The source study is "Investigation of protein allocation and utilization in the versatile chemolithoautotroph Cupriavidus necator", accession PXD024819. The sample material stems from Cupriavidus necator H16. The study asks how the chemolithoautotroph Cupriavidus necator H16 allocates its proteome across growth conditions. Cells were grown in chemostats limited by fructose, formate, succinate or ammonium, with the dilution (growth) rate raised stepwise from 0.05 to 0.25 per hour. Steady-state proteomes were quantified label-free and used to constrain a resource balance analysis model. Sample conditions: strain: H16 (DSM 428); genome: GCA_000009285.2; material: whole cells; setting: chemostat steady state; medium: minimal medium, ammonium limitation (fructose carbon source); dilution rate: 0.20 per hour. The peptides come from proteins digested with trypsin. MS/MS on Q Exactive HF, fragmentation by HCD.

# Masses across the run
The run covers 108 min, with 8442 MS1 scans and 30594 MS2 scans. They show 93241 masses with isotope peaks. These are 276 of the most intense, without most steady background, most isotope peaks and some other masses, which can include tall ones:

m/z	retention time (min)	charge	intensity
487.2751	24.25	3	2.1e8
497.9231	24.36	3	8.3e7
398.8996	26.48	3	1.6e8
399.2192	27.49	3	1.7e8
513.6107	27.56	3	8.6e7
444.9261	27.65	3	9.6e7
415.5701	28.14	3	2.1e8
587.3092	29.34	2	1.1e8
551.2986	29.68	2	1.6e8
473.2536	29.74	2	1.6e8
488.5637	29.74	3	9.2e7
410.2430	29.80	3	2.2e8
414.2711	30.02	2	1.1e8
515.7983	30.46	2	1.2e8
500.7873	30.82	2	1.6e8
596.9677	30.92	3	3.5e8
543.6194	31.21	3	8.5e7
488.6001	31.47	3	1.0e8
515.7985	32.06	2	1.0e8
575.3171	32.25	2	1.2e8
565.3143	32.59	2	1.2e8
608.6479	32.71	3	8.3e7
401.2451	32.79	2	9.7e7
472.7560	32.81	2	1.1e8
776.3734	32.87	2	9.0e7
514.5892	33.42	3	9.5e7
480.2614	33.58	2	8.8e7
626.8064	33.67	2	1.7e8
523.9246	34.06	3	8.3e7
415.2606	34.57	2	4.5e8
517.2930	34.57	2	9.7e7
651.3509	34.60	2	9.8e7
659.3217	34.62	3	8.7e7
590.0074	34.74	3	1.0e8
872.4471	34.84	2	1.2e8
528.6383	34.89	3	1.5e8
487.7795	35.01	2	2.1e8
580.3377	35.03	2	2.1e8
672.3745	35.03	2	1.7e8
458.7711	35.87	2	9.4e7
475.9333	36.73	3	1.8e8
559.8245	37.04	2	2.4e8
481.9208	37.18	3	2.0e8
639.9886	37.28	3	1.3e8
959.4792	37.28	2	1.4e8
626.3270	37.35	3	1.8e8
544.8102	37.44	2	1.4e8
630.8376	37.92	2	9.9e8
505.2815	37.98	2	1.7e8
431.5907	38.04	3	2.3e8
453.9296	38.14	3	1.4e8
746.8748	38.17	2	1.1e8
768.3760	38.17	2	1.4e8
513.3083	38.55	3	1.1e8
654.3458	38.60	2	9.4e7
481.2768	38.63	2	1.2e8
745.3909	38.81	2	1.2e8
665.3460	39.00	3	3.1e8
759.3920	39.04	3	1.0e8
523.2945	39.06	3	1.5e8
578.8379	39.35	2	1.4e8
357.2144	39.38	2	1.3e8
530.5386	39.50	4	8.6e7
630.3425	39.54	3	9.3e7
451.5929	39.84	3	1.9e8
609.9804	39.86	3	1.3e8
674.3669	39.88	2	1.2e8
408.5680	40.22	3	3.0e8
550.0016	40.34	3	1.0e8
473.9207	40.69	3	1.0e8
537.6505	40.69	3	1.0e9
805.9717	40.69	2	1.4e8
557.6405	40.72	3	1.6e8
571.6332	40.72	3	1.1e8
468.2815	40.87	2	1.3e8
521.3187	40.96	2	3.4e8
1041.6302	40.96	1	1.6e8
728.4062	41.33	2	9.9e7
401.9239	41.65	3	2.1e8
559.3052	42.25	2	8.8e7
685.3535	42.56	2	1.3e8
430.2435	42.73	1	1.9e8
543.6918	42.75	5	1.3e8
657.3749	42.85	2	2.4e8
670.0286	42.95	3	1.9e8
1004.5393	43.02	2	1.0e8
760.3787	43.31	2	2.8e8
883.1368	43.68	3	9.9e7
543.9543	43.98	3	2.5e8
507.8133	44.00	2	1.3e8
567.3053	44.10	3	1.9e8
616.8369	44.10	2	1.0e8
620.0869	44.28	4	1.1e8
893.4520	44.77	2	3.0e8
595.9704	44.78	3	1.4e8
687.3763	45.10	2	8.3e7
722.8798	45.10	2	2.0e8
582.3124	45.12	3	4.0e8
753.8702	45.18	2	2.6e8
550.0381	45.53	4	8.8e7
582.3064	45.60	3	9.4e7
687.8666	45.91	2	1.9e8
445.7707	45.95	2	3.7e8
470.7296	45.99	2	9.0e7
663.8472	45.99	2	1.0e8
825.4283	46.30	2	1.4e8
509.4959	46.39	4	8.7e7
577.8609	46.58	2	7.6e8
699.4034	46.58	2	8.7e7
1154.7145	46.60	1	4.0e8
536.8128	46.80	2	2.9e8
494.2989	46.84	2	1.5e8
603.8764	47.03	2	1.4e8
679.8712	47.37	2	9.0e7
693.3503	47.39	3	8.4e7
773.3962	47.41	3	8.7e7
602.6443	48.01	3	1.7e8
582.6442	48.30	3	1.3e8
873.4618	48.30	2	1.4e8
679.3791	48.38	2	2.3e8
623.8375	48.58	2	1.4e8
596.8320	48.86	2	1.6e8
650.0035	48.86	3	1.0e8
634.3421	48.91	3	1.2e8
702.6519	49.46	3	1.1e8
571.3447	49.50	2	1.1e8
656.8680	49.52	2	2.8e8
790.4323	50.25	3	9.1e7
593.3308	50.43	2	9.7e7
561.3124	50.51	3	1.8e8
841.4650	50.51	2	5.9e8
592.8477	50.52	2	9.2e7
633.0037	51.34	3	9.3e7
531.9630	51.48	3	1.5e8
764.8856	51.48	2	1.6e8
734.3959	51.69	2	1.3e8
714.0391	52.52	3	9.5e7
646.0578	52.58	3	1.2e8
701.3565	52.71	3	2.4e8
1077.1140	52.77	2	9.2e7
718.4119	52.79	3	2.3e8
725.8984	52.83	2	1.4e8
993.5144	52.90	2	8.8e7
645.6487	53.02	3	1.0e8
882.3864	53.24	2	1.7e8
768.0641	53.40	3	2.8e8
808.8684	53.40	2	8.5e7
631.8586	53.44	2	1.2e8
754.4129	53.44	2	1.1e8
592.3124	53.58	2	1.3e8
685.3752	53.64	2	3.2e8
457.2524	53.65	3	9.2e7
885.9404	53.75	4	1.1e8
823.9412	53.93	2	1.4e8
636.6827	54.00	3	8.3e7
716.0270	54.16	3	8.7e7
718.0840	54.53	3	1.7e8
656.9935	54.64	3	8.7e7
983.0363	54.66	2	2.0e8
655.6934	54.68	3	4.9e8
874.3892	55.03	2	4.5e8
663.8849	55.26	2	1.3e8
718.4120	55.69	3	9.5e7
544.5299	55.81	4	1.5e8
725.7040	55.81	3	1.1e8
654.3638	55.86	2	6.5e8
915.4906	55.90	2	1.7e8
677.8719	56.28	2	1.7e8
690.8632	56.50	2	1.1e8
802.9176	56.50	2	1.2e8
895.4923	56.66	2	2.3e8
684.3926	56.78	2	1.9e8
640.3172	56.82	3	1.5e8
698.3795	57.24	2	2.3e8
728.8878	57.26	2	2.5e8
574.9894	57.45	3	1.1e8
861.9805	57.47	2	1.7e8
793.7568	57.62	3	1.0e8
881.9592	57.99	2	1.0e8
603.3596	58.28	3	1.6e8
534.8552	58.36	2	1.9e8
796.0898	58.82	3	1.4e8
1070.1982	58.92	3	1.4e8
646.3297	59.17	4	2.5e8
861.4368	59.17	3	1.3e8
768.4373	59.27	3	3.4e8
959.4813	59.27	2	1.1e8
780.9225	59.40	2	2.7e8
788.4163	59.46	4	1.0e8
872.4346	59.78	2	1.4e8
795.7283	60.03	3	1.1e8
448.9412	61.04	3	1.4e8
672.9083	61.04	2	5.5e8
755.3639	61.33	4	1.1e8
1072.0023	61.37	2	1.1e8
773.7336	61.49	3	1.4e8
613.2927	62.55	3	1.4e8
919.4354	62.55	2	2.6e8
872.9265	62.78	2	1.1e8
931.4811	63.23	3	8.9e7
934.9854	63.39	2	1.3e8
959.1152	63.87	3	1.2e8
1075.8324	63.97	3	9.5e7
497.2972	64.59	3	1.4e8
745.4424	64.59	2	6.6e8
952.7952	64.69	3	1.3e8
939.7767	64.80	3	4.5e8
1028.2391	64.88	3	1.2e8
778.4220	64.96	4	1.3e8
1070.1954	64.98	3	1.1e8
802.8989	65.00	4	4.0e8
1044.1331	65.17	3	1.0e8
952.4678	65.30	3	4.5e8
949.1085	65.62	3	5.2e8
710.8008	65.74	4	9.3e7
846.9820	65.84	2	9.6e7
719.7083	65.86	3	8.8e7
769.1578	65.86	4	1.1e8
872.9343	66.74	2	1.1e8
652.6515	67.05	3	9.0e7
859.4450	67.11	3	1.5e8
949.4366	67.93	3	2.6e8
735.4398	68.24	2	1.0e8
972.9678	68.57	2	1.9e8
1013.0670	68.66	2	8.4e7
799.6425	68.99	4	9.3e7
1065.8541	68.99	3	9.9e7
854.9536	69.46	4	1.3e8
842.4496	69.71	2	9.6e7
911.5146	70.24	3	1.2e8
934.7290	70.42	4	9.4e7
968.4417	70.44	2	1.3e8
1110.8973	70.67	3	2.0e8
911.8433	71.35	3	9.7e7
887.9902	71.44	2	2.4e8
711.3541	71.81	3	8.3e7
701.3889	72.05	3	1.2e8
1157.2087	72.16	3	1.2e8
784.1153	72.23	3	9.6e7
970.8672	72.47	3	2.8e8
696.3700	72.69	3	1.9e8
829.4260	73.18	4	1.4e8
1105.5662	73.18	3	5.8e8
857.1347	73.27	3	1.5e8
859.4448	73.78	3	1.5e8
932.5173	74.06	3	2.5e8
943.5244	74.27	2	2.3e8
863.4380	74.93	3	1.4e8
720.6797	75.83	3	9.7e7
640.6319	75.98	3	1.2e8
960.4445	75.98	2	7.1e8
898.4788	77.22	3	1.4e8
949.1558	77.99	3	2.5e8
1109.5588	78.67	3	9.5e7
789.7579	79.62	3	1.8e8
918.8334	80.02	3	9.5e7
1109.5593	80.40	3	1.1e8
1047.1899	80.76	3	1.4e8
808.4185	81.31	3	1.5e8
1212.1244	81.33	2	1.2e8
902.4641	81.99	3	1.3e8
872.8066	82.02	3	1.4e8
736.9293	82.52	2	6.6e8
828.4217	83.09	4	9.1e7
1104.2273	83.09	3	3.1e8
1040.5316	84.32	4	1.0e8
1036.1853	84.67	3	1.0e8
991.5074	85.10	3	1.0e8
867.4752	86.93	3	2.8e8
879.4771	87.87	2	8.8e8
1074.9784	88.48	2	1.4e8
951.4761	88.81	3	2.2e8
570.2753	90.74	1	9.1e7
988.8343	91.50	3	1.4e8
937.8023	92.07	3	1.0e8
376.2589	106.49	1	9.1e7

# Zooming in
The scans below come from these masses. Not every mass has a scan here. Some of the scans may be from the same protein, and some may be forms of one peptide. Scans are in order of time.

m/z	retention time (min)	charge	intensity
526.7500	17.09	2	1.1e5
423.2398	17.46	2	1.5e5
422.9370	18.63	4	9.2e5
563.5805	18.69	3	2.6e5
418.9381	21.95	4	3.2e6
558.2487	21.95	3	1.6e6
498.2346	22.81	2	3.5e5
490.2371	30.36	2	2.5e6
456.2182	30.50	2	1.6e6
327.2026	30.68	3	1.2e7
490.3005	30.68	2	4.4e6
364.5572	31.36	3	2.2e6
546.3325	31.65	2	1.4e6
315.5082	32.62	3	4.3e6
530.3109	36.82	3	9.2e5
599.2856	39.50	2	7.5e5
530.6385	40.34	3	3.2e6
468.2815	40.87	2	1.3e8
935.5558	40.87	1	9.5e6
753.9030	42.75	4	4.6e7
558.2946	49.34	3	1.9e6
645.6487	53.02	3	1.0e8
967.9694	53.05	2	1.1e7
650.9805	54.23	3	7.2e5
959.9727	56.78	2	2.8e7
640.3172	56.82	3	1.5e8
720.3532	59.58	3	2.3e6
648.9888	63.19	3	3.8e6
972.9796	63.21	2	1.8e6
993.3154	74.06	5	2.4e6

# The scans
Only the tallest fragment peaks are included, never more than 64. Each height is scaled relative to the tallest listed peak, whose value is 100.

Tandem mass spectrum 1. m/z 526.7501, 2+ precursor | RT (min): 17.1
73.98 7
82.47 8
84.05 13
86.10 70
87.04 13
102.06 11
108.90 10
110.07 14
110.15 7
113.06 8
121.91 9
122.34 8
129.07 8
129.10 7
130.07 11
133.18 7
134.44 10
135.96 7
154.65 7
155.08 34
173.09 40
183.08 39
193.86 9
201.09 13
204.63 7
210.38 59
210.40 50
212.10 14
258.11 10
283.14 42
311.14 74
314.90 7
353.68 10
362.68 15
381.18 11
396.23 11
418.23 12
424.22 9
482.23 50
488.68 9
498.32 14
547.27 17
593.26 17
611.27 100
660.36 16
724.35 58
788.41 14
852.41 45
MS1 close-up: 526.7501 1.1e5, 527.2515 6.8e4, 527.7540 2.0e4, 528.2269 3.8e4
Annotated peaks: 381.18 = y3, 482.23 = y4, 611.27 = y5, 724.35 = y6, 362.68 = y6++, 852.41 = y8, 201.09 = b2, 258.11 = b3, 129.10 = y1-H2O, 418.23 = y4-CH4SO, 547.27 = y5-CH4SO, 593.26 = y5-H2O, 660.36 = y6-CH4SO, 353.68 = y6-H2O++, 788.41 = y8-CH4SO, 183.08 = b2-H2O, 311.14 = b4-H2O, 424.22 = b5-H2O, 102.06 = a1, 173.09 = a2, 129.07 = internal AG, 84.05 = imm. E-H2O, 86.10 = imm. L/I
First choice: EAGALETM(+15.99)SK (0.99)
From: Small ribosomal subunit protein uS2 (rpsB, Q0KA16)

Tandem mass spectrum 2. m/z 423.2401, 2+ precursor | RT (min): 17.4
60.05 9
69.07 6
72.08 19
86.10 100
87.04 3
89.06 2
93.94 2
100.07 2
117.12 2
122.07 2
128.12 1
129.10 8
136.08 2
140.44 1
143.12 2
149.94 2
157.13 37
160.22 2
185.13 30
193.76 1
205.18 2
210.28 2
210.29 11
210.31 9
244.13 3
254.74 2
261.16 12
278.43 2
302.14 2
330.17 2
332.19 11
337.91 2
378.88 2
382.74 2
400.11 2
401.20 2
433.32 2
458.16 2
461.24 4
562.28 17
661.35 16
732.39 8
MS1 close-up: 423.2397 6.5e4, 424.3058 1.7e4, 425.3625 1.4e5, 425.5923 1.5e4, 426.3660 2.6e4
Annotated peaks: 261.16 = y2, 332.19 = y3, 461.24 = y4, 562.28 = y5, 661.35 = y6, 732.39 = y7, 185.13 = b2, 129.10 = y1-H2O, 244.13 = y2-NH3, 157.13 = a2, 302.14 = internal TEA, 330.17 = internal VTE, 401.20 = internal AVTE, 72.08 = imm. V, 86.10 = imm. L/I
First choice: IAVTEANK (0.99)
From: Small ribosomal subunit protein uS2 (rpsB, Q0KA16)

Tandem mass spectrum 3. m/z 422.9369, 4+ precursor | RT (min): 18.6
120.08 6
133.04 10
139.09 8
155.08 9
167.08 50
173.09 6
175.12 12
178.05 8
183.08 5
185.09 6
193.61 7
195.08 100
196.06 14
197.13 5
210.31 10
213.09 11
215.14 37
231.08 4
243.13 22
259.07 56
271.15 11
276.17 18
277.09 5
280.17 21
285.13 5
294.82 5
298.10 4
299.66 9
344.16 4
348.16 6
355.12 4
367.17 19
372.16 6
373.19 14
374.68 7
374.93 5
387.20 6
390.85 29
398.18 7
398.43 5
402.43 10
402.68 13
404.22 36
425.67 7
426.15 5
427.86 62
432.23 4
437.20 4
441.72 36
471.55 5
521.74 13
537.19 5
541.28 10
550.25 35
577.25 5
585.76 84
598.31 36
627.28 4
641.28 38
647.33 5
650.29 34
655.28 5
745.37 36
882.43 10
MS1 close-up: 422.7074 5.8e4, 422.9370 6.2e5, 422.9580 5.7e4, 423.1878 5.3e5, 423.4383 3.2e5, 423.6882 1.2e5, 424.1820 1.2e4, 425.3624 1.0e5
Annotated peaks: 175.12 = y1, 276.17 = y2, 404.22 = y3, 541.28 = y4, 271.15 = y4++, 598.31 = y5, 299.66 = y5++, 745.37 = y6, 373.19 = y6++, 882.43 = y7, 441.72 = y7++, 294.82 = y7+++, 521.74 = y8++, 348.16 = y8+++, 550.25 = y9++, 367.17 = y9+++, 585.76 = y10++, 390.85 = y10+++, 650.29 = y11++, 471.55 = y12+++, 277.09 = b2, 387.20 = y3-NH3, 193.61 = y3-H2O++, 577.25 = y10-NH3++, 641.28 = y11-H2O++, 213.09 = b2-CH4SO, 259.07 = b2-H2O, 372.16 = b3-H2O, 215.14 = internal LE-CO, 243.13 = internal LE, 285.13 = internal HF, 298.10 = internal C(+57.02)H, 355.12 = internal GC(+57.02)H, 426.15 = internal AGC(+57.02)H, 120.08 = imm. F, 133.04 = imm. C(cam)
First choice: EM(+15.99)LEAGC(+57.02)HFGHQTR (0.99)
From: Small ribosomal subunit protein uS2 (rpsB, Q0KA16)

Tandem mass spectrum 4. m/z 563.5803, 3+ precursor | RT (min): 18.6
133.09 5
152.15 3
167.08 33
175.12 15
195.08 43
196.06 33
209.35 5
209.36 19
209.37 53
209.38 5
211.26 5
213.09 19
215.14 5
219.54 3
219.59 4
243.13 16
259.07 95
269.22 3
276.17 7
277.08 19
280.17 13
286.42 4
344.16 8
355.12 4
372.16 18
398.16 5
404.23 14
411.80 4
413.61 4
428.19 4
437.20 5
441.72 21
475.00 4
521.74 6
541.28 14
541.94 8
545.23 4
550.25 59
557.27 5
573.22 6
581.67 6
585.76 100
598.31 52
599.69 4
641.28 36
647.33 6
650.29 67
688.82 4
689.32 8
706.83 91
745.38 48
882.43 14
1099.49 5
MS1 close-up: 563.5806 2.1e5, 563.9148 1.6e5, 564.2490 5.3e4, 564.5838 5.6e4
The same neutral mass as scan 3, in a different charge state and at about the same time. The peaks in common include that scan's y5, y6, y7, y7++, y8++, y9++, y10++ and y11++.
Annotated peaks: 175.12 = y1, 276.17 = y2, 404.23 = y3, 541.28 = y4, 598.31 = y5, 745.38 = y6, 882.43 = y7, 441.72 = y7++, 521.74 = y8++, 1099.49 = y9, 550.25 = y9++, 585.76 = y10++, 650.29 = y11++, 706.83 = y12++, 277.08 = b2, 641.28 = y11-H2O++, 213.09 = b2-CH4SO, 259.07 = b2-H2O, 372.16 = b3-H2O, 215.14 = internal LE-CO, 243.13 = internal LE, 355.12 = internal GC(+57.02)H
First choice: EM(+15.99)LEAGC(+57.02)HFGHQTR (0.99)
From: Small ribosomal subunit protein uS2 (rpsB, Q0KA16)

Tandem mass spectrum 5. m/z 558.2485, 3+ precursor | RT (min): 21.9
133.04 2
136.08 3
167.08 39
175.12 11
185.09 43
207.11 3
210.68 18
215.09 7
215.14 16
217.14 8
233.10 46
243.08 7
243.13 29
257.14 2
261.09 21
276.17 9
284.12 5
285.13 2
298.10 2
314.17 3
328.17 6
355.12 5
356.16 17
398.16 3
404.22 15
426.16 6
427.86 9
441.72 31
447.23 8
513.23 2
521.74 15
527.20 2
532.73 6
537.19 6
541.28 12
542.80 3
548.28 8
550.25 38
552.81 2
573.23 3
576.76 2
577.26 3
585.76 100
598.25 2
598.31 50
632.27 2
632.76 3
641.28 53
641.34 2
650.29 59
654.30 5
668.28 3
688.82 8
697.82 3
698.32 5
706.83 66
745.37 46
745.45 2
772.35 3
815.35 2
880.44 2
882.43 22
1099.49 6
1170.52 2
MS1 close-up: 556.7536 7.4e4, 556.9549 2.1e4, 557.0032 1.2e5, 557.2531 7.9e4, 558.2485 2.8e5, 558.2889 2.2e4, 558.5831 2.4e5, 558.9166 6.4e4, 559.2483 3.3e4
Compared with scan 3, the neutral mass is about 15.99 Da lighter. Recurring here: scan 3's y5, y6, y7, y7++, y8++, y9++, y10++ and y11++. Moved by the same mass: that scan's b2 to 261.09.
Annotated peaks: 175.12 = y1, 276.17 = y2, 404.22 = y3, 541.28 = y4, 598.31 = y5, 745.37 = y6, 882.43 = y7, 441.72 = y7++, 521.74 = y8++, 1099.49 = y9, 550.25 = y9++, 1170.52 = y10, 585.76 = y10++, 650.29 = y11++, 706.83 = y12++, 772.35 = y13++, 261.09 = b2, 513.23 = y8-NH3++, 576.76 = y10-H2O++, 577.26 = y10-NH3++, 641.28 = y11-H2O++, 697.82 = y12-H2O++, 698.32 = y12-NH3++, 243.08 = b2-H2O, 356.16 = b3-H2O, 233.10 = a2, 215.14 = internal LE-CO, 243.13 = internal LE, 257.14 = internal HF-CO, 285.13 = internal HF, 298.10 = internal C(+57.02)H, 314.17 = internal LEA, 355.12 = internal GC(+57.02)H, 426.16 = internal AGC(+57.02)H, 133.04 = imm. C(cam)
First choice: EMLEAGC(+57.02)HFGHQTR (0.99)
From: Small ribosomal subunit protein uS2 (rpsB, Q0KA16)

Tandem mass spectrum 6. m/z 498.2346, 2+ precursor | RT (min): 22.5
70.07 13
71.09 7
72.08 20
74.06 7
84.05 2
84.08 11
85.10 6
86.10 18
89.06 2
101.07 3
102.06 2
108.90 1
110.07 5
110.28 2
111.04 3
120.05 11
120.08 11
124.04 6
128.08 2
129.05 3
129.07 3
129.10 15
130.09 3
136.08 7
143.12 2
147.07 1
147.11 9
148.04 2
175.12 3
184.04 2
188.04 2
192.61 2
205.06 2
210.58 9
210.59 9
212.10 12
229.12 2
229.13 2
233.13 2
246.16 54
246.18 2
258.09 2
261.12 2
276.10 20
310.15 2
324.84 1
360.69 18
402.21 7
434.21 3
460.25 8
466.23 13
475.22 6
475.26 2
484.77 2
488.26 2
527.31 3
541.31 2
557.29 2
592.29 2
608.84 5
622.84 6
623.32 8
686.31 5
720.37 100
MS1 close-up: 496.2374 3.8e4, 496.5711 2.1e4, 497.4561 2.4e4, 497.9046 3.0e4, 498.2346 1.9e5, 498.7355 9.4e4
Annotated peaks: 175.12 = y1, 246.16 = y2, 460.25 = y4, 623.32 = y5, 720.37 = y6, 360.69 = y6++, 434.21 = y7++, 129.07 = b2, 276.10 = b3, 229.13 = y2-NH3, 402.21 = y7-CH4SO++, 212.10 = b3-CH4SO, 258.09 = b3-H2O, 686.31 = b7-CH4SO, 101.07 = a2, 466.23 = parent-CH4SO++, 205.06 = internal GM(+15.99), 233.13 = internal PY-CO, 261.12 = internal PY, 475.22 = internal PYVD, 70.07 = imm. P, 72.08 = imm. V, 136.08 = imm. Y
First choice: AGM(+15.99)PYVDAR (0.99)
From: Small ribosomal subunit protein uS2 (rpsB, Q0KA16)

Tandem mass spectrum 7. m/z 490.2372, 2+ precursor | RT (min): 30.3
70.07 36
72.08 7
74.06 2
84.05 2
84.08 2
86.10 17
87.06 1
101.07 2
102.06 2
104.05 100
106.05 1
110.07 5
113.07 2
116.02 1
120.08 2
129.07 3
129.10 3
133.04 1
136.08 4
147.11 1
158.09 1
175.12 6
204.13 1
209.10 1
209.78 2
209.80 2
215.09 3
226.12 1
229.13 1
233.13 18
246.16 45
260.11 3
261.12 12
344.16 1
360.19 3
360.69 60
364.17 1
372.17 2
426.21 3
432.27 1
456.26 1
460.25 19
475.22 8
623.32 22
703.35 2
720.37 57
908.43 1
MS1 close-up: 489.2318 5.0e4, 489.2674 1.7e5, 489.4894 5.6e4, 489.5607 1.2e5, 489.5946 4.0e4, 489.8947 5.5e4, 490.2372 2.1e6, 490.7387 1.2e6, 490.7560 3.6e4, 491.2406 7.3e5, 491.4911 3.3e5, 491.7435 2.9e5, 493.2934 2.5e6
Relative to scan 6, the neutral mass is about 15.99 Da lighter. The peaks in common include scan 6's b2, y1, y2, y4, y5, y6 and y6++. Shifted by that mass, divided by the ion's charge: that scan's b3 to 260.11, y7++ to 426.21.
Annotated peaks: 175.12 = y1, 246.16 = y2, 460.25 = y4, 623.32 = y5, 720.37 = y6, 360.69 = y6++, 426.21 = y7++, 908.43 = y8, 129.07 = b2, 260.11 = b3, 158.09 = y1-NH3, 229.13 = y2-NH3, 344.16 = y3-NH3, 703.35 = y6-NH3, 101.07 = a2, 233.13 = internal PY-CO, 261.12 = internal PY, 360.19 = internal PYV, 475.22 = internal PYVD, 70.07 = imm. P, 72.08 = imm. V, 104.05 = imm. M, 136.08 = imm. Y
First choice: AGMPYVDAR (0.99)
From: Small ribosomal subunit protein uS2 (rpsB, Q0KA16)

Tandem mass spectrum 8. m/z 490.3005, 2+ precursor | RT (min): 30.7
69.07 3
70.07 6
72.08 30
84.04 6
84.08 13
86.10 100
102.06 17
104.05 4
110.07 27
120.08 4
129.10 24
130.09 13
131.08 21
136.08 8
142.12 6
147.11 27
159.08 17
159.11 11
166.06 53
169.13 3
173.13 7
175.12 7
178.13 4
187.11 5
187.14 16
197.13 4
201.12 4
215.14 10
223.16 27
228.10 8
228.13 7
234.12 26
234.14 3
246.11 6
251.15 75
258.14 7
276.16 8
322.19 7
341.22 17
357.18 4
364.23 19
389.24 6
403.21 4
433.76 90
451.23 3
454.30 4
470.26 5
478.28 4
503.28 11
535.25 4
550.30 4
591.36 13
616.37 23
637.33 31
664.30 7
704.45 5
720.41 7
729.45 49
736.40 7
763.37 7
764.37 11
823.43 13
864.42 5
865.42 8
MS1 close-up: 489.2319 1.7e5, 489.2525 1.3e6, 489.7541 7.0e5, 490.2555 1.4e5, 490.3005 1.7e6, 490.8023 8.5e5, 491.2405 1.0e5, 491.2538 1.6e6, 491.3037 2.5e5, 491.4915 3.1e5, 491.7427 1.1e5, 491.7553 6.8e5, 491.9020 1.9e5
Annotated peaks: 147.11 = y1, 276.16 = y2, 389.24 = y3, 503.28 = y4, 616.37 = y5, 729.45 = y6, 433.76 = y7++, 251.15 = b2, 364.23 = b3, 591.36 = b5, 704.45 = b6, 129.10 = y1-H2O, 130.09 = y1-NH3, 258.14 = y2-H2O, 223.16 = a2, 228.13 = internal IN, 341.22 = internal IIN, 357.18 = internal NLE, 454.30 = internal IINL, 470.26 = internal INLE, 478.28 = internal HIIN, 84.04 = imm. E-H2O, 84.08 = imm. K-NH3, 86.10 = imm. L/I, 102.06 = imm. E, 110.07 = imm. H
First choice: IHIINLEK (0.99)
From: Small ribosomal subunit protein uS2 (rpsB, Q0KA16)
Looks chimeric with: SASVSVEFR [z=2] - 159.08 = b2, 175.12 = y1, 246.11 = b3, 322.19 = y2, 451.23 = y3, 550.30 = y4, 637.33 = y5, 736.40 = y6, 823.43 = y7

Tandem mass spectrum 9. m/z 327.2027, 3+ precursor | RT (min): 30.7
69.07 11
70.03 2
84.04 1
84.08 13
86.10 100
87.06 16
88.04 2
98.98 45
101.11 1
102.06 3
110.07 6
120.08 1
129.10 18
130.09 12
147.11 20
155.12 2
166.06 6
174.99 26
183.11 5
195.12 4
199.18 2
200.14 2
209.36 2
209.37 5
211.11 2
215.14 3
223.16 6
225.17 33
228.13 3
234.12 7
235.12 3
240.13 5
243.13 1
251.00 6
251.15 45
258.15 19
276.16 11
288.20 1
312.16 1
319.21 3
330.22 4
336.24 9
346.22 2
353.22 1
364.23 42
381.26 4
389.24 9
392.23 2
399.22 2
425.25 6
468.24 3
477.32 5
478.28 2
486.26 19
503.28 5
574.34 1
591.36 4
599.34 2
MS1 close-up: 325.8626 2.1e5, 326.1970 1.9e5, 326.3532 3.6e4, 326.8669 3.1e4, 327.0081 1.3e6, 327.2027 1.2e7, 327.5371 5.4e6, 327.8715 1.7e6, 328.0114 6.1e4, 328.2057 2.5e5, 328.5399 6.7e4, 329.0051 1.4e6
The same neutral mass as scan 8, at another charge and at about the same time. Shared peaks include that scan's b2, b3, b5, y1, y2, y3 and y4.
Annotated peaks: 147.11 = y1, 276.16 = y2, 389.24 = y3, 195.12 = y3++, 503.28 = y4, 251.15 = b2, 364.23 = b3, 477.32 = b4, 591.36 = b5, 129.10 = y1-H2O, 130.09 = y1-NH3, 258.15 = y2-H2O, 486.26 = y4-NH3, 599.34 = y5-NH3, 425.25 = y7-NH3++, 346.22 = b3-H2O, 574.34 = b5-NH3, 223.16 = a2, 336.24 = a3, 200.14 = internal IN-CO, 215.14 = internal LE-CO, 228.13 = internal IN, 243.13 = internal LE, 478.28 = internal HIIN, 84.04 = imm. E-H2O, 84.08 = imm. K-NH3, 86.10 = imm. L/I, 87.06 = imm. N, 101.11 = imm. K, 102.06 = imm. E, 110.07 = imm. H
First choice: IHIINLEK (0.99)
From: Small ribosomal subunit protein uS2 (rpsB, Q0KA16)

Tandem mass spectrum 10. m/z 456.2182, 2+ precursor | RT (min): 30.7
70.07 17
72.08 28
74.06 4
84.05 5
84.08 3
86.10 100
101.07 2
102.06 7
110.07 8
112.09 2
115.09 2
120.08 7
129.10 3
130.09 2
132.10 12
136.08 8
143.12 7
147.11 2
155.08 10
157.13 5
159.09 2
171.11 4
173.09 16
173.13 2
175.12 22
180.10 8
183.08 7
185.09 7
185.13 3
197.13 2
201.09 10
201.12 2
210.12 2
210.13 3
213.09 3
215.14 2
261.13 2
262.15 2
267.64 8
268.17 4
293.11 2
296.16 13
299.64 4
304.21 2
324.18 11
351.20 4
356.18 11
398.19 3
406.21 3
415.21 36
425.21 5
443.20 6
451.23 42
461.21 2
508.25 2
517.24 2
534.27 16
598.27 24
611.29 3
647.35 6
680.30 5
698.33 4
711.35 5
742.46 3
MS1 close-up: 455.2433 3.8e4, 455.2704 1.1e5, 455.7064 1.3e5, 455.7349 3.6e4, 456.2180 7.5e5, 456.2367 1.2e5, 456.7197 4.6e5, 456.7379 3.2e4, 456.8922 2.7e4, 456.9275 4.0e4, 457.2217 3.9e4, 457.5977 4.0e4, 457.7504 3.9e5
Annotated peaks: 175.12 = y1, 451.23 = y3, 598.27 = y4, 299.64 = y4++, 711.35 = y5, 356.18 = y5++, 201.09 = b2, 461.21 = b4, 534.27 = y4-CH4SO, 267.64 = y4-CH4SO++, 647.35 = y5-CH4SO, 324.18 = y5-CH4SO++, 183.08 = b2-H2O, 296.16 = b3-H2O, 443.20 = b4-H2O, 102.06 = a1, 173.09 = a2, 157.13 = internal AL-CO, 185.13 = internal AL, 261.13 = internal LM(+15.99), 84.05 = imm. E-H2O, 86.10 = imm. L/I, 112.09 = imm. R-NH3, 120.08 = imm. F
First choice: EALM(+15.99)FER (0.98)
From: Small ribosomal subunit protein uS2 (rpsB, Q0KA16)

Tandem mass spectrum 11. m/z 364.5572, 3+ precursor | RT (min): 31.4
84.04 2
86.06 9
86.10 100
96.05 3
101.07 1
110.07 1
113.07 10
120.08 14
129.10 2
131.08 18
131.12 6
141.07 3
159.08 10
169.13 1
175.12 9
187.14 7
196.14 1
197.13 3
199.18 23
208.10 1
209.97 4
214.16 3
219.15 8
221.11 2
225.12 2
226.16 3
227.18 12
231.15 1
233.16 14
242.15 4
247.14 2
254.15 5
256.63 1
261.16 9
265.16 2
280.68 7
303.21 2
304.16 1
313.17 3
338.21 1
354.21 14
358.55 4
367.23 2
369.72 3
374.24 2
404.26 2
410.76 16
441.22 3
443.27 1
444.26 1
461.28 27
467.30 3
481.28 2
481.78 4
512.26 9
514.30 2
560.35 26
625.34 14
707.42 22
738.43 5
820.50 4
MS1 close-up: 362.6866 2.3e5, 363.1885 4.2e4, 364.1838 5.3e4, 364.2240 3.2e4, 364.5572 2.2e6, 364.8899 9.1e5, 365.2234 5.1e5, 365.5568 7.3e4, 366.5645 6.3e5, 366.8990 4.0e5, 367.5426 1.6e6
Annotated peaks: 175.12 = y1, 303.21 = y2, 404.26 = y3, 461.28 = y4, 231.15 = y4++, 560.35 = y5, 280.68 = y5++, 707.42 = y6, 354.21 = y6++, 820.50 = y7, 410.76 = y7++, 467.30 = y8++, 159.08 = b2, 443.27 = y4-H2O, 444.26 = y4-NH3, 141.07 = b2-H2O, 254.15 = b3-H2O, 367.23 = b4-H2O, 514.30 = b5-H2O, 131.08 = a2, 358.55 = parent-H2O+++, 199.18 = internal IL-CO, 219.15 = internal FV-CO, 227.18 = internal IL, 233.16 = internal LF-CO, 247.14 = internal FV, 261.16 = internal LF, 374.24 = internal ILF, 86.10 = imm. L/I, 120.08 = imm. F
First choice: GTILFVGTKR (0.99)
From: Small ribosomal subunit protein uS2 (rpsB, Q0KA16)
Looks chimeric with: LQIILAHER [z=3] - 242.15 = b2, 304.16 = y2, 441.22 = y3, 512.26 = y4, 625.34 = y5, 738.43 = y6

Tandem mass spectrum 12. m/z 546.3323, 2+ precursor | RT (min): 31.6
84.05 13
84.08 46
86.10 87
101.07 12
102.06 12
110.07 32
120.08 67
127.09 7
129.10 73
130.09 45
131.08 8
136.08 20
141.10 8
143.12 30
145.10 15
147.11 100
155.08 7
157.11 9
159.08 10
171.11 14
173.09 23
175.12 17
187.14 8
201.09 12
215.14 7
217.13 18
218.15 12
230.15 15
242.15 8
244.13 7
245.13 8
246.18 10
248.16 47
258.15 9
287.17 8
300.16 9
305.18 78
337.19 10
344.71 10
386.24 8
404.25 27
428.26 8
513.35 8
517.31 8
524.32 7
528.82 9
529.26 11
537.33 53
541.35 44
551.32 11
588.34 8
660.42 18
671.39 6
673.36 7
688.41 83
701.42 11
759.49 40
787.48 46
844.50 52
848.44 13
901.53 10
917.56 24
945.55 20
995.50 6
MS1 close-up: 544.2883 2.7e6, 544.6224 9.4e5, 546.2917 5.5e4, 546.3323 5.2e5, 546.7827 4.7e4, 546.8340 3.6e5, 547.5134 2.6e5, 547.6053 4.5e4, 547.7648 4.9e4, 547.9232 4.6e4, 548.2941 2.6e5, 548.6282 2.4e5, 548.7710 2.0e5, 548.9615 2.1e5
Annotated peaks: 147.11 = y1, 248.16 = y2, 305.18 = y3, 404.25 = y4, 551.32 = y5, 428.26 = b4, 541.35 = b5, 688.41 = b6, 344.71 = b6++, 787.48 = b7, 844.50 = b8, 945.55 = b9, 129.10 = y1-H2O, 130.09 = y1-NH3, 230.15 = y2-H2O, 287.17 = y3-H2O, 386.24 = y4-H2O, 524.32 = b5-NH3, 671.39 = b6-NH3, 513.35 = a5, 660.42 = a6, 759.49 = a7, 917.56 = a9, 537.33 = parent-H2O++, 131.08 = internal GT-CO, 159.08 = internal GT, 187.14 = internal TI-CO, 215.14 = internal TI, 258.15 = internal VGT, 84.08 = imm. K-NH3, 86.10 = imm. L/I, 120.08 = imm. F
First choice: RGTILFVGTK (0.99)
From: Small ribosomal subunit protein uS2 (rpsB, Q0KA16)

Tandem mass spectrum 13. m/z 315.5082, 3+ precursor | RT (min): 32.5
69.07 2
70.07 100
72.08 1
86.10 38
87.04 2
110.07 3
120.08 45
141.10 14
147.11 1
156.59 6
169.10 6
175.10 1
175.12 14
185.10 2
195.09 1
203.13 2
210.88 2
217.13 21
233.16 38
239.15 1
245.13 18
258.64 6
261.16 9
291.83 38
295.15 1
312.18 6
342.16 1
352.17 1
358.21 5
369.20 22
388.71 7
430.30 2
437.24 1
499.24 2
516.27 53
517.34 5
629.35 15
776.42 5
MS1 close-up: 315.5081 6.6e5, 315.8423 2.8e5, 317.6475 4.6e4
Annotated peaks: 175.12 = y1, 312.18 = y2, 156.59 = y2++, 369.20 = y3, 185.10 = y3++, 516.27 = y4, 258.64 = y4++, 629.35 = y5, 776.42 = y6, 388.71 = y6++, 437.24 = y7++, 291.83 = y7+++, 169.10 = b2, 295.15 = y2-NH3, 352.17 = y3-NH3, 499.24 = y4-NH3, 141.10 = a2, 195.09 = internal GH, 217.13 = internal PF-CO, 233.16 = internal FI-CO, 245.13 = internal PF, 261.16 = internal FI, 342.16 = internal FGH, 358.21 = internal PFI, 70.07 = imm. P, 86.10 = imm. L/I, 110.07 = imm. H, 120.08 = imm. F
First choice: APFIFGHR (0.99)
From: Small ribosomal subunit protein uS2 (rpsB, Q0KA16)

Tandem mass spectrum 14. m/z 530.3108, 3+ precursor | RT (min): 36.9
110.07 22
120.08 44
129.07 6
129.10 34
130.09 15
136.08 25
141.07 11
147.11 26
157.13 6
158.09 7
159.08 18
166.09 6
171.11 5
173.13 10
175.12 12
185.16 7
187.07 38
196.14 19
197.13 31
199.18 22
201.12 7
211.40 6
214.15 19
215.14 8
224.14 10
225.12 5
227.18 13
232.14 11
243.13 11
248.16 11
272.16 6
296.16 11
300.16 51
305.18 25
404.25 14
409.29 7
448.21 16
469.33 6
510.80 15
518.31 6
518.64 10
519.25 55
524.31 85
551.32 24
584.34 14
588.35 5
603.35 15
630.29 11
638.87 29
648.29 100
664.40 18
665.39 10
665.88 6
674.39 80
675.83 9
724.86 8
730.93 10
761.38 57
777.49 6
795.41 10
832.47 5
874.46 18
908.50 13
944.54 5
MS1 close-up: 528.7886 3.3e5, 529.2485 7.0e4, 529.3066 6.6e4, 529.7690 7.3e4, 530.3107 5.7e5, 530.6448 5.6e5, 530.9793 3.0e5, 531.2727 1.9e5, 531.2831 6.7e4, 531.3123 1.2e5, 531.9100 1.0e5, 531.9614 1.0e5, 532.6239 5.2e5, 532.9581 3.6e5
Against scan 12, this peptide measures about 497.26 Da heavier. Shared peaks include scan 12's y1, y2, y3, y4 and y5.
Annotated peaks: 147.11 = y1, 248.16 = y2, 305.18 = y3, 404.25 = y4, 551.32 = y5, 664.40 = y6, 777.49 = y7, 603.35 = y11++, 638.87 = y12++, 674.39 = y13++, 730.93 = y14++, 129.10 = y1-H2O, 130.09 = y1-NH3, 665.88 = y13-NH3++, 224.14 = b2-H2O, 225.12 = b2-NH3, 296.16 = b3-NH3, 795.41 = b8-NH3, 908.50 = b9-NH3, 510.80 = b10-H2O++, 584.34 = b11-H2O++, 214.15 = a2, 524.31 = parent-H2O+++, 141.07 = internal GT-H2O, 159.08 = internal GT, 197.13 = internal TI-H2O, 199.18 = internal IL-CO, 215.14 = internal TI, 227.18 = internal IL, 272.16 = internal GTI, 120.08 = imm. F
First choice: QLAANRGTILFVGTK (0.99)
From: Small ribosomal subunit protein uS2 (rpsB, Q0KA16)

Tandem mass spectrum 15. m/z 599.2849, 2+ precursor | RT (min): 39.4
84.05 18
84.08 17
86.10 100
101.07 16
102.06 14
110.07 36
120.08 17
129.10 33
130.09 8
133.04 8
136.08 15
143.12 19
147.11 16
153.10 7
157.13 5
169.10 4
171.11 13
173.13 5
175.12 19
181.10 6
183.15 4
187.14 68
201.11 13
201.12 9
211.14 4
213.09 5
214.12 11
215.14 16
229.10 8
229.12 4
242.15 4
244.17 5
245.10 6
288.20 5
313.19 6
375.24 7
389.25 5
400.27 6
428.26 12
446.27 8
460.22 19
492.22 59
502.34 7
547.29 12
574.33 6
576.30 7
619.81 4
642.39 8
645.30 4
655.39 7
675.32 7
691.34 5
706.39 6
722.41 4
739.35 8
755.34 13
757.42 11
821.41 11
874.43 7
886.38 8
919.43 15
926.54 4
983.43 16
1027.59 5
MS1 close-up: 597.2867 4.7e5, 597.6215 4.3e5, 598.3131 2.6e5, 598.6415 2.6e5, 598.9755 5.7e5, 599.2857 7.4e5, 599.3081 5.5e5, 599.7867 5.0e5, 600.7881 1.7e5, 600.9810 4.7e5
Annotated peaks: 147.11 = y1, 755.34 = y6, 886.38 = y7, 983.43 = y8, 492.22 = y8++, 215.14 = b2, 129.10 = y1-H2O, 130.09 = y1-NH3, 691.34 = y6-CH4SO, 919.43 = y8-CH4SO, 460.22 = y8-CH4SO++, 187.14 = a2, 84.05 = imm. Q-NH3, 84.08 = imm. K-NH3, 86.10 = imm. L/I, 101.07 = imm. Q, 120.08 = imm. F
First choice: TLPMFQDAM(+15.99)K (0.65); TLPM(+15.99)FQDAMK (0.25)
Localization is not certain.
From: Small ribosomal subunit protein uS2 (rpsB, Q0KA16)
Looks chimeric with: FKGDVPTEVDGM(+15.99)LTLR [z=3] - 175.12 = y1, 288.20 = y2, 389.25 = y3, 502.34 = y4, 547.29 = b5, 706.39 = y6, 874.43 = b8

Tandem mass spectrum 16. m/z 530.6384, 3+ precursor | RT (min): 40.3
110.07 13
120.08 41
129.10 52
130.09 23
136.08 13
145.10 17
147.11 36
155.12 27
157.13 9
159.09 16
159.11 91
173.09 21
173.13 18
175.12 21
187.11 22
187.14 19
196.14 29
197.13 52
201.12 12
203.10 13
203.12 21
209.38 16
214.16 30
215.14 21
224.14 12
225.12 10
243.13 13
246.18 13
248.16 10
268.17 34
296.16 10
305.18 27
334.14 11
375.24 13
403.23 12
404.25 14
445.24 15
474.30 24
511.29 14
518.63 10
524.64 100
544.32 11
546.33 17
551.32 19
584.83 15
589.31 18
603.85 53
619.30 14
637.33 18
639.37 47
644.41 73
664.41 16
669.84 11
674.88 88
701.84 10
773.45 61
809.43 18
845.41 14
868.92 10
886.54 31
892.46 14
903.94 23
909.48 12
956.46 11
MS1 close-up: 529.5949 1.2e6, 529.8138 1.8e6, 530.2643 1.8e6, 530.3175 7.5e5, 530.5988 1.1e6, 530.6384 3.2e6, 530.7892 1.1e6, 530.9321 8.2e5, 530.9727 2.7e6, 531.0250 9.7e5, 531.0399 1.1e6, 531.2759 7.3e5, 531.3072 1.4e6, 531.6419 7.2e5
Against scan 14, the neutral mass is about 0.98 Da heavier. The peaks in common include that scan's y1, y2, y3, y4, y5 and y6. Moved by the same mass, divided by the ion's charge: that scan's y11++ to 603.85, y12++ to 639.37, y13++ to 674.88.
Annotated peaks: 147.11 = y1, 248.16 = y2, 305.18 = y3, 404.25 = y4, 551.32 = y5, 664.41 = y6, 546.33 = y10++, 603.85 = y11++, 639.37 = y12++, 674.88 = y13++, 129.10 = y1-H2O, 130.09 = y1-NH3, 224.14 = b2-H2O, 225.12 = b2-NH3, 296.16 = b3-NH3, 909.48 = b9-NH3, 511.29 = b10-H2O++, 584.83 = b11-H2O++, 214.16 = a2, 524.64 = parent-H2O+++, 120.08 = imm. F
First choice: QLAAN(+0.98)RGTILFVGTK (0.98)
From: Small ribosomal subunit protein uS2 (rpsB, Q0KA16)

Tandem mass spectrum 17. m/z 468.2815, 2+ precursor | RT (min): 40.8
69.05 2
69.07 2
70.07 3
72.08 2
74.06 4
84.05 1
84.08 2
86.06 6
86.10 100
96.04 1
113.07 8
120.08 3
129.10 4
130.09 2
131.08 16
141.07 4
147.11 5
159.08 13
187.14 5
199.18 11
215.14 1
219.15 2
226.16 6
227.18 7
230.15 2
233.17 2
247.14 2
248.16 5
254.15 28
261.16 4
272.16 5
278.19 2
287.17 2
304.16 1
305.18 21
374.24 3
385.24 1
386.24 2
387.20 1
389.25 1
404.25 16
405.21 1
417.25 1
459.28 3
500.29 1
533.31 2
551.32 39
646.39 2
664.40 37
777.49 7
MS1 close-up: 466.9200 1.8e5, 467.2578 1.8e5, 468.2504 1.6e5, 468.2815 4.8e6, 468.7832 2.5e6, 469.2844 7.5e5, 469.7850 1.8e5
Relative to scan 11, the neutral mass is about 156.10 Da lighter. Recurring here: that scan's b2. Shifted by that mass: that scan's y2 to 147.11 (y1 here), y3 to 248.16 (y2 here), y4 to 305.18 (y3 here), y5 to 404.25 (y4 here), y6 to 551.32 (y5 here).
Annotated peaks: 147.11 = y1, 248.16 = y2, 305.18 = y3, 404.25 = y4, 551.32 = y5, 664.40 = y6, 777.49 = y7, 389.25 = y7++, 159.08 = b2, 272.16 = b3, 385.24 = b4, 129.10 = y1-H2O, 130.09 = y1-NH3, 230.15 = y2-H2O, 287.17 = y3-H2O, 386.24 = y4-H2O, 533.31 = y5-H2O, 646.39 = y6-H2O, 141.07 = b2-H2O, 254.15 = b3-H2O, 131.08 = a2, 459.28 = parent-H2O++, 187.14 = internal TI-CO, 199.18 = internal IL-CO, 215.14 = internal TI, 219.15 = internal FV-CO, 227.18 = internal IL, 233.17 = internal LF-CO, 247.14 = internal FV, 261.16 = internal LF, 304.16 = internal FVG, 374.24 = internal ILF, 405.21 = internal FVGT, 417.25 = internal LFVG, 72.08 = imm. V, 74.06 = imm. T, 84.08 = imm. K-NH3, 86.10 = imm. L/I, 120.08 = imm. F
First choice: GTILFVGTK (0.99)
From: Small ribosomal subunit protein uS2 (rpsB, Q0KA16)

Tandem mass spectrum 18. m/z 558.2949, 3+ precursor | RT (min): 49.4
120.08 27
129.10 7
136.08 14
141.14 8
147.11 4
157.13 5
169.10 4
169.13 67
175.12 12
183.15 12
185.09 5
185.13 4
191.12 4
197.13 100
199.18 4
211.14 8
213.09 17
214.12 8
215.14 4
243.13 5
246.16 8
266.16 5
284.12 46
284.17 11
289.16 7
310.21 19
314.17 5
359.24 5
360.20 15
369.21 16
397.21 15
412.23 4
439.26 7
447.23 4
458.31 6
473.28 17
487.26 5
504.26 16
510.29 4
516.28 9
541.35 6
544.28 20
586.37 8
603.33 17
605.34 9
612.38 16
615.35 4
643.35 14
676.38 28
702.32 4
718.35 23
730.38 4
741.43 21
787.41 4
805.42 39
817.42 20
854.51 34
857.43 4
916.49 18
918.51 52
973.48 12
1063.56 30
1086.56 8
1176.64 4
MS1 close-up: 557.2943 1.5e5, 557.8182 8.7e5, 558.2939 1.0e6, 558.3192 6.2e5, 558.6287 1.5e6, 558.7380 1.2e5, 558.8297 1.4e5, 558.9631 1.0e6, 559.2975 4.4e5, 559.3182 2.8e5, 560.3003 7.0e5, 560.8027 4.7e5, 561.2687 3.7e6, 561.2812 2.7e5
Annotated peaks: 147.11 = y1, 284.17 = y2, 447.23 = y3, 504.26 = y4, 603.33 = y5, 718.35 = y6, 817.42 = y7, 916.49 = y8, 1063.56 = y9, 1176.64 = y10, 730.38 = y13++, 487.26 = y13+++, 214.12 = b3, 129.10 = y1-H2O, 266.16 = y2-H2O, 284.12 = internal PDA, 314.17 = internal VVD, 397.21 = internal PDAI, 544.28 = internal PDAIF, 643.35 = internal PDAIFV, 120.08 = imm. F, 136.08 = imm. Y
First choice: GGVPDAIFVVDVGYHK (0.99)
From: Small ribosomal subunit protein uS2 (rpsB, Q0KA16)

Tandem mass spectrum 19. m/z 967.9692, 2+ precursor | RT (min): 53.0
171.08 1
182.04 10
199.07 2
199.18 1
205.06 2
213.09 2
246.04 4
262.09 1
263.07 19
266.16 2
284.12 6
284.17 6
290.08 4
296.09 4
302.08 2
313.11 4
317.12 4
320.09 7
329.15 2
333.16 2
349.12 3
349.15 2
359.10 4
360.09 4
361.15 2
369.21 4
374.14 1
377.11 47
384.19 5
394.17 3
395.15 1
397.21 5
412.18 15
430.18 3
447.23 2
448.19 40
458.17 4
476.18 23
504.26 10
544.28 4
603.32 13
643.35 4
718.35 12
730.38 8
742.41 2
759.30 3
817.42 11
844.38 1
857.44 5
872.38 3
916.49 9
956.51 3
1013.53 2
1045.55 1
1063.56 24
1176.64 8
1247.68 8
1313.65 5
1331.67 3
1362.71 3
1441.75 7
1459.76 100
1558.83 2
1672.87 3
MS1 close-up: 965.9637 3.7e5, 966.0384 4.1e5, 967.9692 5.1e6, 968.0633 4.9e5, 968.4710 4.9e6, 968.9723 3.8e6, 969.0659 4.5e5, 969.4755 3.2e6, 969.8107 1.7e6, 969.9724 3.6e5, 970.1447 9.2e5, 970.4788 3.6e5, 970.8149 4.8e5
Relative to scan 18, this peptide measures about 262.06 Da heavier. The peaks in common include scan 18's y4, y5, y6, y7, y8, y9, y10 and y13++. Moved by the same mass: that scan's b3 to 476.18 (b5 here).
Annotated peaks: 284.17 = y2, 447.23 = y3, 504.26 = y4, 603.32 = y5, 718.35 = y6, 817.42 = y7, 916.49 = y8, 1063.56 = y9, 1176.64 = y10, 1247.68 = y11, 1362.71 = y12, 1459.76 = y13, 730.38 = y13++, 1558.83 = y14, 1672.87 = y16, 263.07 = b2, 320.09 = b3, 377.11 = b4, 476.18 = b5, 759.30 = b8, 872.38 = b9, 266.16 = y2-H2O, 1045.55 = y9-H2O, 1441.75 = y13-H2O, 199.07 = b2-CH4SO, 302.08 = b3-H2O, 313.11 = b4-CH4SO, 359.10 = b4-H2O, 412.18 = b5-CH4SO, 458.17 = b5-H2O, 349.12 = a4, 448.19 = a5, 844.38 = a9, 205.06 = internal M(+15.99)G, 213.09 = internal PD, 262.09 = internal M(+15.99)GG, 284.12 = internal PDA, 361.15 = internal M(+15.99)GGV, 397.21 = internal PDAI, 544.28 = internal PDAIF, 643.35 = internal PDAIFV
First choice: DM(+15.99)GGVPDAIFVVDVGYHK (0.99)
From: Small ribosomal subunit protein uS2 (rpsB, Q0KA16)

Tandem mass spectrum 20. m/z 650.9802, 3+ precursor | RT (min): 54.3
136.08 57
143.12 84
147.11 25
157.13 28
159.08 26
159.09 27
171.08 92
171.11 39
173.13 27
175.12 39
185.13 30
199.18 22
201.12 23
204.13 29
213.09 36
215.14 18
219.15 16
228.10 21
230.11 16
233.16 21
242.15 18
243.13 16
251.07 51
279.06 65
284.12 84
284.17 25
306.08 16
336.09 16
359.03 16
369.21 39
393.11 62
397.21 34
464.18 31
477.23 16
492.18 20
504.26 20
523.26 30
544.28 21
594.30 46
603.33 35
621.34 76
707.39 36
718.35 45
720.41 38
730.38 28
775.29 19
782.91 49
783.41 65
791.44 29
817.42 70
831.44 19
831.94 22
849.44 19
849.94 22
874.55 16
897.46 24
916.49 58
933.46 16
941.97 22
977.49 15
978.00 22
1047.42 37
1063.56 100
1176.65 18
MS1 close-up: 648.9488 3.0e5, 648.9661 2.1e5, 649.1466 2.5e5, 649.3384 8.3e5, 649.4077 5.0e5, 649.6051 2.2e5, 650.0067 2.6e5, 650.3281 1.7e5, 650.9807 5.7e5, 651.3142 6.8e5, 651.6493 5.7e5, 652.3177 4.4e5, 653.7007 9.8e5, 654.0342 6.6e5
Against scan 19, the neutral mass is about 15.99 Da heavier. Recurring here: scan 19's y4, y5, y6, y7, y8, y9, y10 and y13++. Shifted by that mass: scan 19's b2 to 279.06, b3 to 336.09, b4 to 393.11, b5 to 492.18, b8 to 775.29.
Annotated peaks: 147.11 = y1, 284.17 = y2, 504.26 = y4, 603.33 = y5, 718.35 = y6, 817.42 = y7, 916.49 = y8, 1063.56 = y9, 1176.65 = y10, 730.38 = y13++, 279.06 = b2, 336.09 = b3, 393.11 = b4, 492.18 = b5, 775.29 = b8, 251.07 = a2, 464.18 = a5, 284.12 = internal PDA, 397.21 = internal PDAI, 544.28 = internal PDAIF, 136.08 = imm. Y
First choice: DM(+31.99)GGVPDAIFVVDVGYHK (0.85); something else (0.15)
From: Small ribosomal subunit protein uS2 (rpsB, Q0KA16)

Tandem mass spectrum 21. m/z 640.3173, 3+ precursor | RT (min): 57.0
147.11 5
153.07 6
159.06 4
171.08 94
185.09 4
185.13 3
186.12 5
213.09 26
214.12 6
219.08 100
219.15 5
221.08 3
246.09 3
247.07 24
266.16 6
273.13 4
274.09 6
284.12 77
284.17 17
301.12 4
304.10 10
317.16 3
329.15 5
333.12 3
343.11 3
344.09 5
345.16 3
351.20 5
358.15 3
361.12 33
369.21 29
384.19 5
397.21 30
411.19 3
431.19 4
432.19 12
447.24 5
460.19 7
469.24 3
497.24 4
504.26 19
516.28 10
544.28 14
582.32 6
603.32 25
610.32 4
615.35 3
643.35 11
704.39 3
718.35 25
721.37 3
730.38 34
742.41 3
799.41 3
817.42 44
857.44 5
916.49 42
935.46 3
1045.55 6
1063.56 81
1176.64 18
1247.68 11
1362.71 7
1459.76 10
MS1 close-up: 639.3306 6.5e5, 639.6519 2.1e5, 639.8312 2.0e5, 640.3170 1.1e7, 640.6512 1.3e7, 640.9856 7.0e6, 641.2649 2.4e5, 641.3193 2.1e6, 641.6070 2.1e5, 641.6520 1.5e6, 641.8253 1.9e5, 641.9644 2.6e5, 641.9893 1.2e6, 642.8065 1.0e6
Relative to scan 19, the neutral mass is about 15.99 Da lighter. Recurring here: scan 19's y7, y8, y9, y10, y11, y12, y13 and y13++. Shifted by that mass: that scan's b2 to 247.07, b3 to 304.10, b4 to 361.12, b5 to 460.19.
Annotated peaks: 147.11 = y1, 284.17 = y2, 447.24 = y3, 504.26 = y4, 603.32 = y5, 718.35 = y6, 817.42 = y7, 916.49 = y8, 1063.56 = y9, 1176.64 = y10, 1247.68 = y11, 1362.71 = y12, 1459.76 = y13, 730.38 = y13++, 247.07 = b2, 304.10 = b3, 361.12 = b4, 460.19 = b5, 266.16 = y2-H2O, 799.41 = y7-H2O, 1045.55 = y9-H2O, 721.37 = y13-H2O++, 343.11 = b4-H2O, 219.08 = a2, 333.12 = a4, 432.19 = a5, 185.09 = internal PD-CO, 185.13 = internal AI, 213.09 = internal PD, 214.12 = internal GGV, 246.09 = internal MGG, 284.12 = internal PDA, 345.16 = internal MGGV, 397.21 = internal PDAI, 544.28 = internal PDAIF, 643.35 = internal PDAIFV
First choice: DMGGVPDAIFVVDVGYHK (0.99)
From: Small ribosomal subunit protein uS2 (rpsB, Q0KA16)

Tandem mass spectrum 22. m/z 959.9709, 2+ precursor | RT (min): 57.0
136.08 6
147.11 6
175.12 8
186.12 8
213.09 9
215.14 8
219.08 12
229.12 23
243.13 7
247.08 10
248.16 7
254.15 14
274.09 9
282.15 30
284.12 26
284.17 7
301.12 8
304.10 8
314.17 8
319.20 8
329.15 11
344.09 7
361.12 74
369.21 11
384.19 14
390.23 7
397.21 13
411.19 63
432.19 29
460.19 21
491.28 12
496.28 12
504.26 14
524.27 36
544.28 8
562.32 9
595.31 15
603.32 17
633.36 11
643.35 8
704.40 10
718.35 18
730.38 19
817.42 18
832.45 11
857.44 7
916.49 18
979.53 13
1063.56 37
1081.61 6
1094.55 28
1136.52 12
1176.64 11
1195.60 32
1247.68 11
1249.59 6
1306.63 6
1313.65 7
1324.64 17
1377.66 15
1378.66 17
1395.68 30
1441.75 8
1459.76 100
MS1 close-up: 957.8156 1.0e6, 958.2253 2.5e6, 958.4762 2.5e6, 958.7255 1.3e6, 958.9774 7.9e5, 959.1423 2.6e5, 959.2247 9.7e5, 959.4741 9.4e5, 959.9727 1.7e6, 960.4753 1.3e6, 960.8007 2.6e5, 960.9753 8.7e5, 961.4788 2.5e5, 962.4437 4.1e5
The same neutral mass as scan 21, at another charge and at about the same time. Shared peaks include that scan's y6, y7, y8, y9, y10, y11, y13 and y13++.
Annotated peaks: 147.11 = y1, 284.17 = y2, 504.26 = y4, 603.32 = y5, 718.35 = y6, 817.42 = y7, 916.49 = y8, 1063.56 = y9, 1176.64 = y10, 1247.68 = y11, 1459.76 = y13, 730.38 = y13++, 247.08 = b2, 304.10 = b3, 361.12 = b4, 460.19 = b5, 1441.75 = y13-H2O, 219.08 = a2, 432.19 = a5, 254.15 = internal GVP, 284.12 = internal PDA, 314.17 = internal VVD, 397.21 = internal PDAI, 544.28 = internal PDAIF, 643.35 = internal PDAIFV, 136.08 = imm. Y
First choice: DMGGVPDAIFVVDVGYHK (0.99)
From: Small ribosomal subunit protein uS2 (rpsB, Q0KA16)

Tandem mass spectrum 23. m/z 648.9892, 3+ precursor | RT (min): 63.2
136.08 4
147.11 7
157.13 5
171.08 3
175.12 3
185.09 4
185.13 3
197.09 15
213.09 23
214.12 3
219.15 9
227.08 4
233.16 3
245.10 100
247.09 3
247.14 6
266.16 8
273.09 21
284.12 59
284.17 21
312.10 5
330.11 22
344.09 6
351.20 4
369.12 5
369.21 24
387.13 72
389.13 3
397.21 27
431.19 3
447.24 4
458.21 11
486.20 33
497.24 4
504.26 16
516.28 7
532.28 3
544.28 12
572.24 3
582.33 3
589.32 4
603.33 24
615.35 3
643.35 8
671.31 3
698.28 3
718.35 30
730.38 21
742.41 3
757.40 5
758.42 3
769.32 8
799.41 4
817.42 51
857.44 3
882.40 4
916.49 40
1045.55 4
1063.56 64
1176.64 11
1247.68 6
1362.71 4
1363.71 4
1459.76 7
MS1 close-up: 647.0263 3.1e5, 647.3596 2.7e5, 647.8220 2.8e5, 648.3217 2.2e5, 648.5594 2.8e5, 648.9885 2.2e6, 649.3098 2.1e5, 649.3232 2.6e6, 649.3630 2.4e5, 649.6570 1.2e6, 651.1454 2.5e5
Against scan 21, the neutral mass is about 26.02 Da heavier. Recurring here: that scan's y7, y8, y9, y10, y11, y12, y13 and y13++. Moved by the same mass: scan 21's b2 to 273.09, b3 to 330.11, b4 to 387.13, b5 to 486.20.
Annotated peaks: 147.11 = y1, 284.17 = y2, 447.24 = y3, 504.26 = y4, 603.33 = y5, 718.35 = y6, 817.42 = y7, 916.49 = y8, 1063.56 = y9, 532.28 = y9++, 1176.64 = y10, 1247.68 = y11, 1362.71 = y12, 1459.76 = y13, 730.38 = y13++, 273.09 = b2, 330.11 = b3, 387.13 = b4, 486.20 = b5, 698.28 = b7, 769.32 = b8, 882.40 = b9, 266.16 = y2-H2O, 799.41 = y7-H2O, 1045.55 = y9-H2O, 312.10 = b3-H2O, 369.12 = b4-H2O, 245.10 = a2, 458.21 = a5, 157.13 = internal AI-CO, 185.09 = internal PD-CO, 185.13 = internal AI, 213.09 = internal PD, 214.12 = internal GGV, 219.15 = internal FV-CO, 247.14 = internal FV, 284.12 = internal PDA, 397.21 = internal PDAI, 544.28 = internal PDAIF, 643.35 = internal PDAIFV, 136.08 = imm. Y, 1363.71 = y12 M+1
First choice: (+26.02)-DMGGVPDAIFVVDVGYHK (0.90)
From: Small ribosomal subunit protein uS2 (rpsB, Q0KA16)

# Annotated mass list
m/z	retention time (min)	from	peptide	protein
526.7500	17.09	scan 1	EAGALETM(+15.99)SK	rpsB
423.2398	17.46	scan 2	IAVTEANK	rpsB
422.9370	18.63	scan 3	EM(+15.99)LEAGC(+57.02)HFGHQTR	rpsB
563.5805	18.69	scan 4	EM(+15.99)LEAGC(+57.02)HFGHQTR	rpsB
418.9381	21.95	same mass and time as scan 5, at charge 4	EMLEAGC(+57.02)HFGHQTR	rpsB
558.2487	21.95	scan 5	EMLEAGC(+57.02)HFGHQTR	rpsB
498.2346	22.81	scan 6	AGM(+15.99)PYVDAR	rpsB
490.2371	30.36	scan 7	AGMPYVDAR	rpsB
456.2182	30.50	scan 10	EALM(+15.99)FER	rpsB
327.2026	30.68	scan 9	IHIINLEK	rpsB
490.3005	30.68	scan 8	IHIINLEK	rpsB
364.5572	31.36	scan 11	GTILFVGTKR	rpsB
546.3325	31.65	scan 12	RGTILFVGTK	rpsB
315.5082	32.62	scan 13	APFIFGHR	rpsB
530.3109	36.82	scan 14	QLAANRGTILFVGTK	rpsB
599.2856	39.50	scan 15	TLPMFQDAM(+15.99)K (site uncertain)	rpsB
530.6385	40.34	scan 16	QLAAN(+0.98)RGTILFVGTK	rpsB
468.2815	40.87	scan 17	GTILFVGTK	rpsB
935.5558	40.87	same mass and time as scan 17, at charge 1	GTILFVGTK	rpsB
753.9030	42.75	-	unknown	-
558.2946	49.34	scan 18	GGVPDAIFVVDVGYHK	rpsB
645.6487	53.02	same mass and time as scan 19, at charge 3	DM(+15.99)GGVPDAIFVVDVGYHK	rpsB
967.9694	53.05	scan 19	DM(+15.99)GGVPDAIFVVDVGYHK	rpsB
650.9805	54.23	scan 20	DM(+31.99)GGVPDAIFVVDVGYHK	rpsB
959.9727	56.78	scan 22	DMGGVPDAIFVVDVGYHK	rpsB
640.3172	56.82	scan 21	DMGGVPDAIFVVDVGYHK	rpsB
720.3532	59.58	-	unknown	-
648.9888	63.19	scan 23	(+26.02)-DMGGVPDAIFVVDVGYHK	rpsB
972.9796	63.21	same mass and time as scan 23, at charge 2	(+26.02)-DMGGVPDAIFVVDVGYHK	rpsB
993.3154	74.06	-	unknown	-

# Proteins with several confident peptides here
- Scans 1, 2, 3, 4, 5, 6, 7, 8, 9, 10, 11, 12, 13, 14, 15, 16, 17, 18, 19, 20, 21, 22 and 23: 14 peptides of Small ribosomal subunit protein uS2 (rpsB, Q0KA16). These scans cover residues 7-20, 27-34, 37-54, 58-73, 86-94, 121-130, 132-138 and 152-177 of its 248 residues.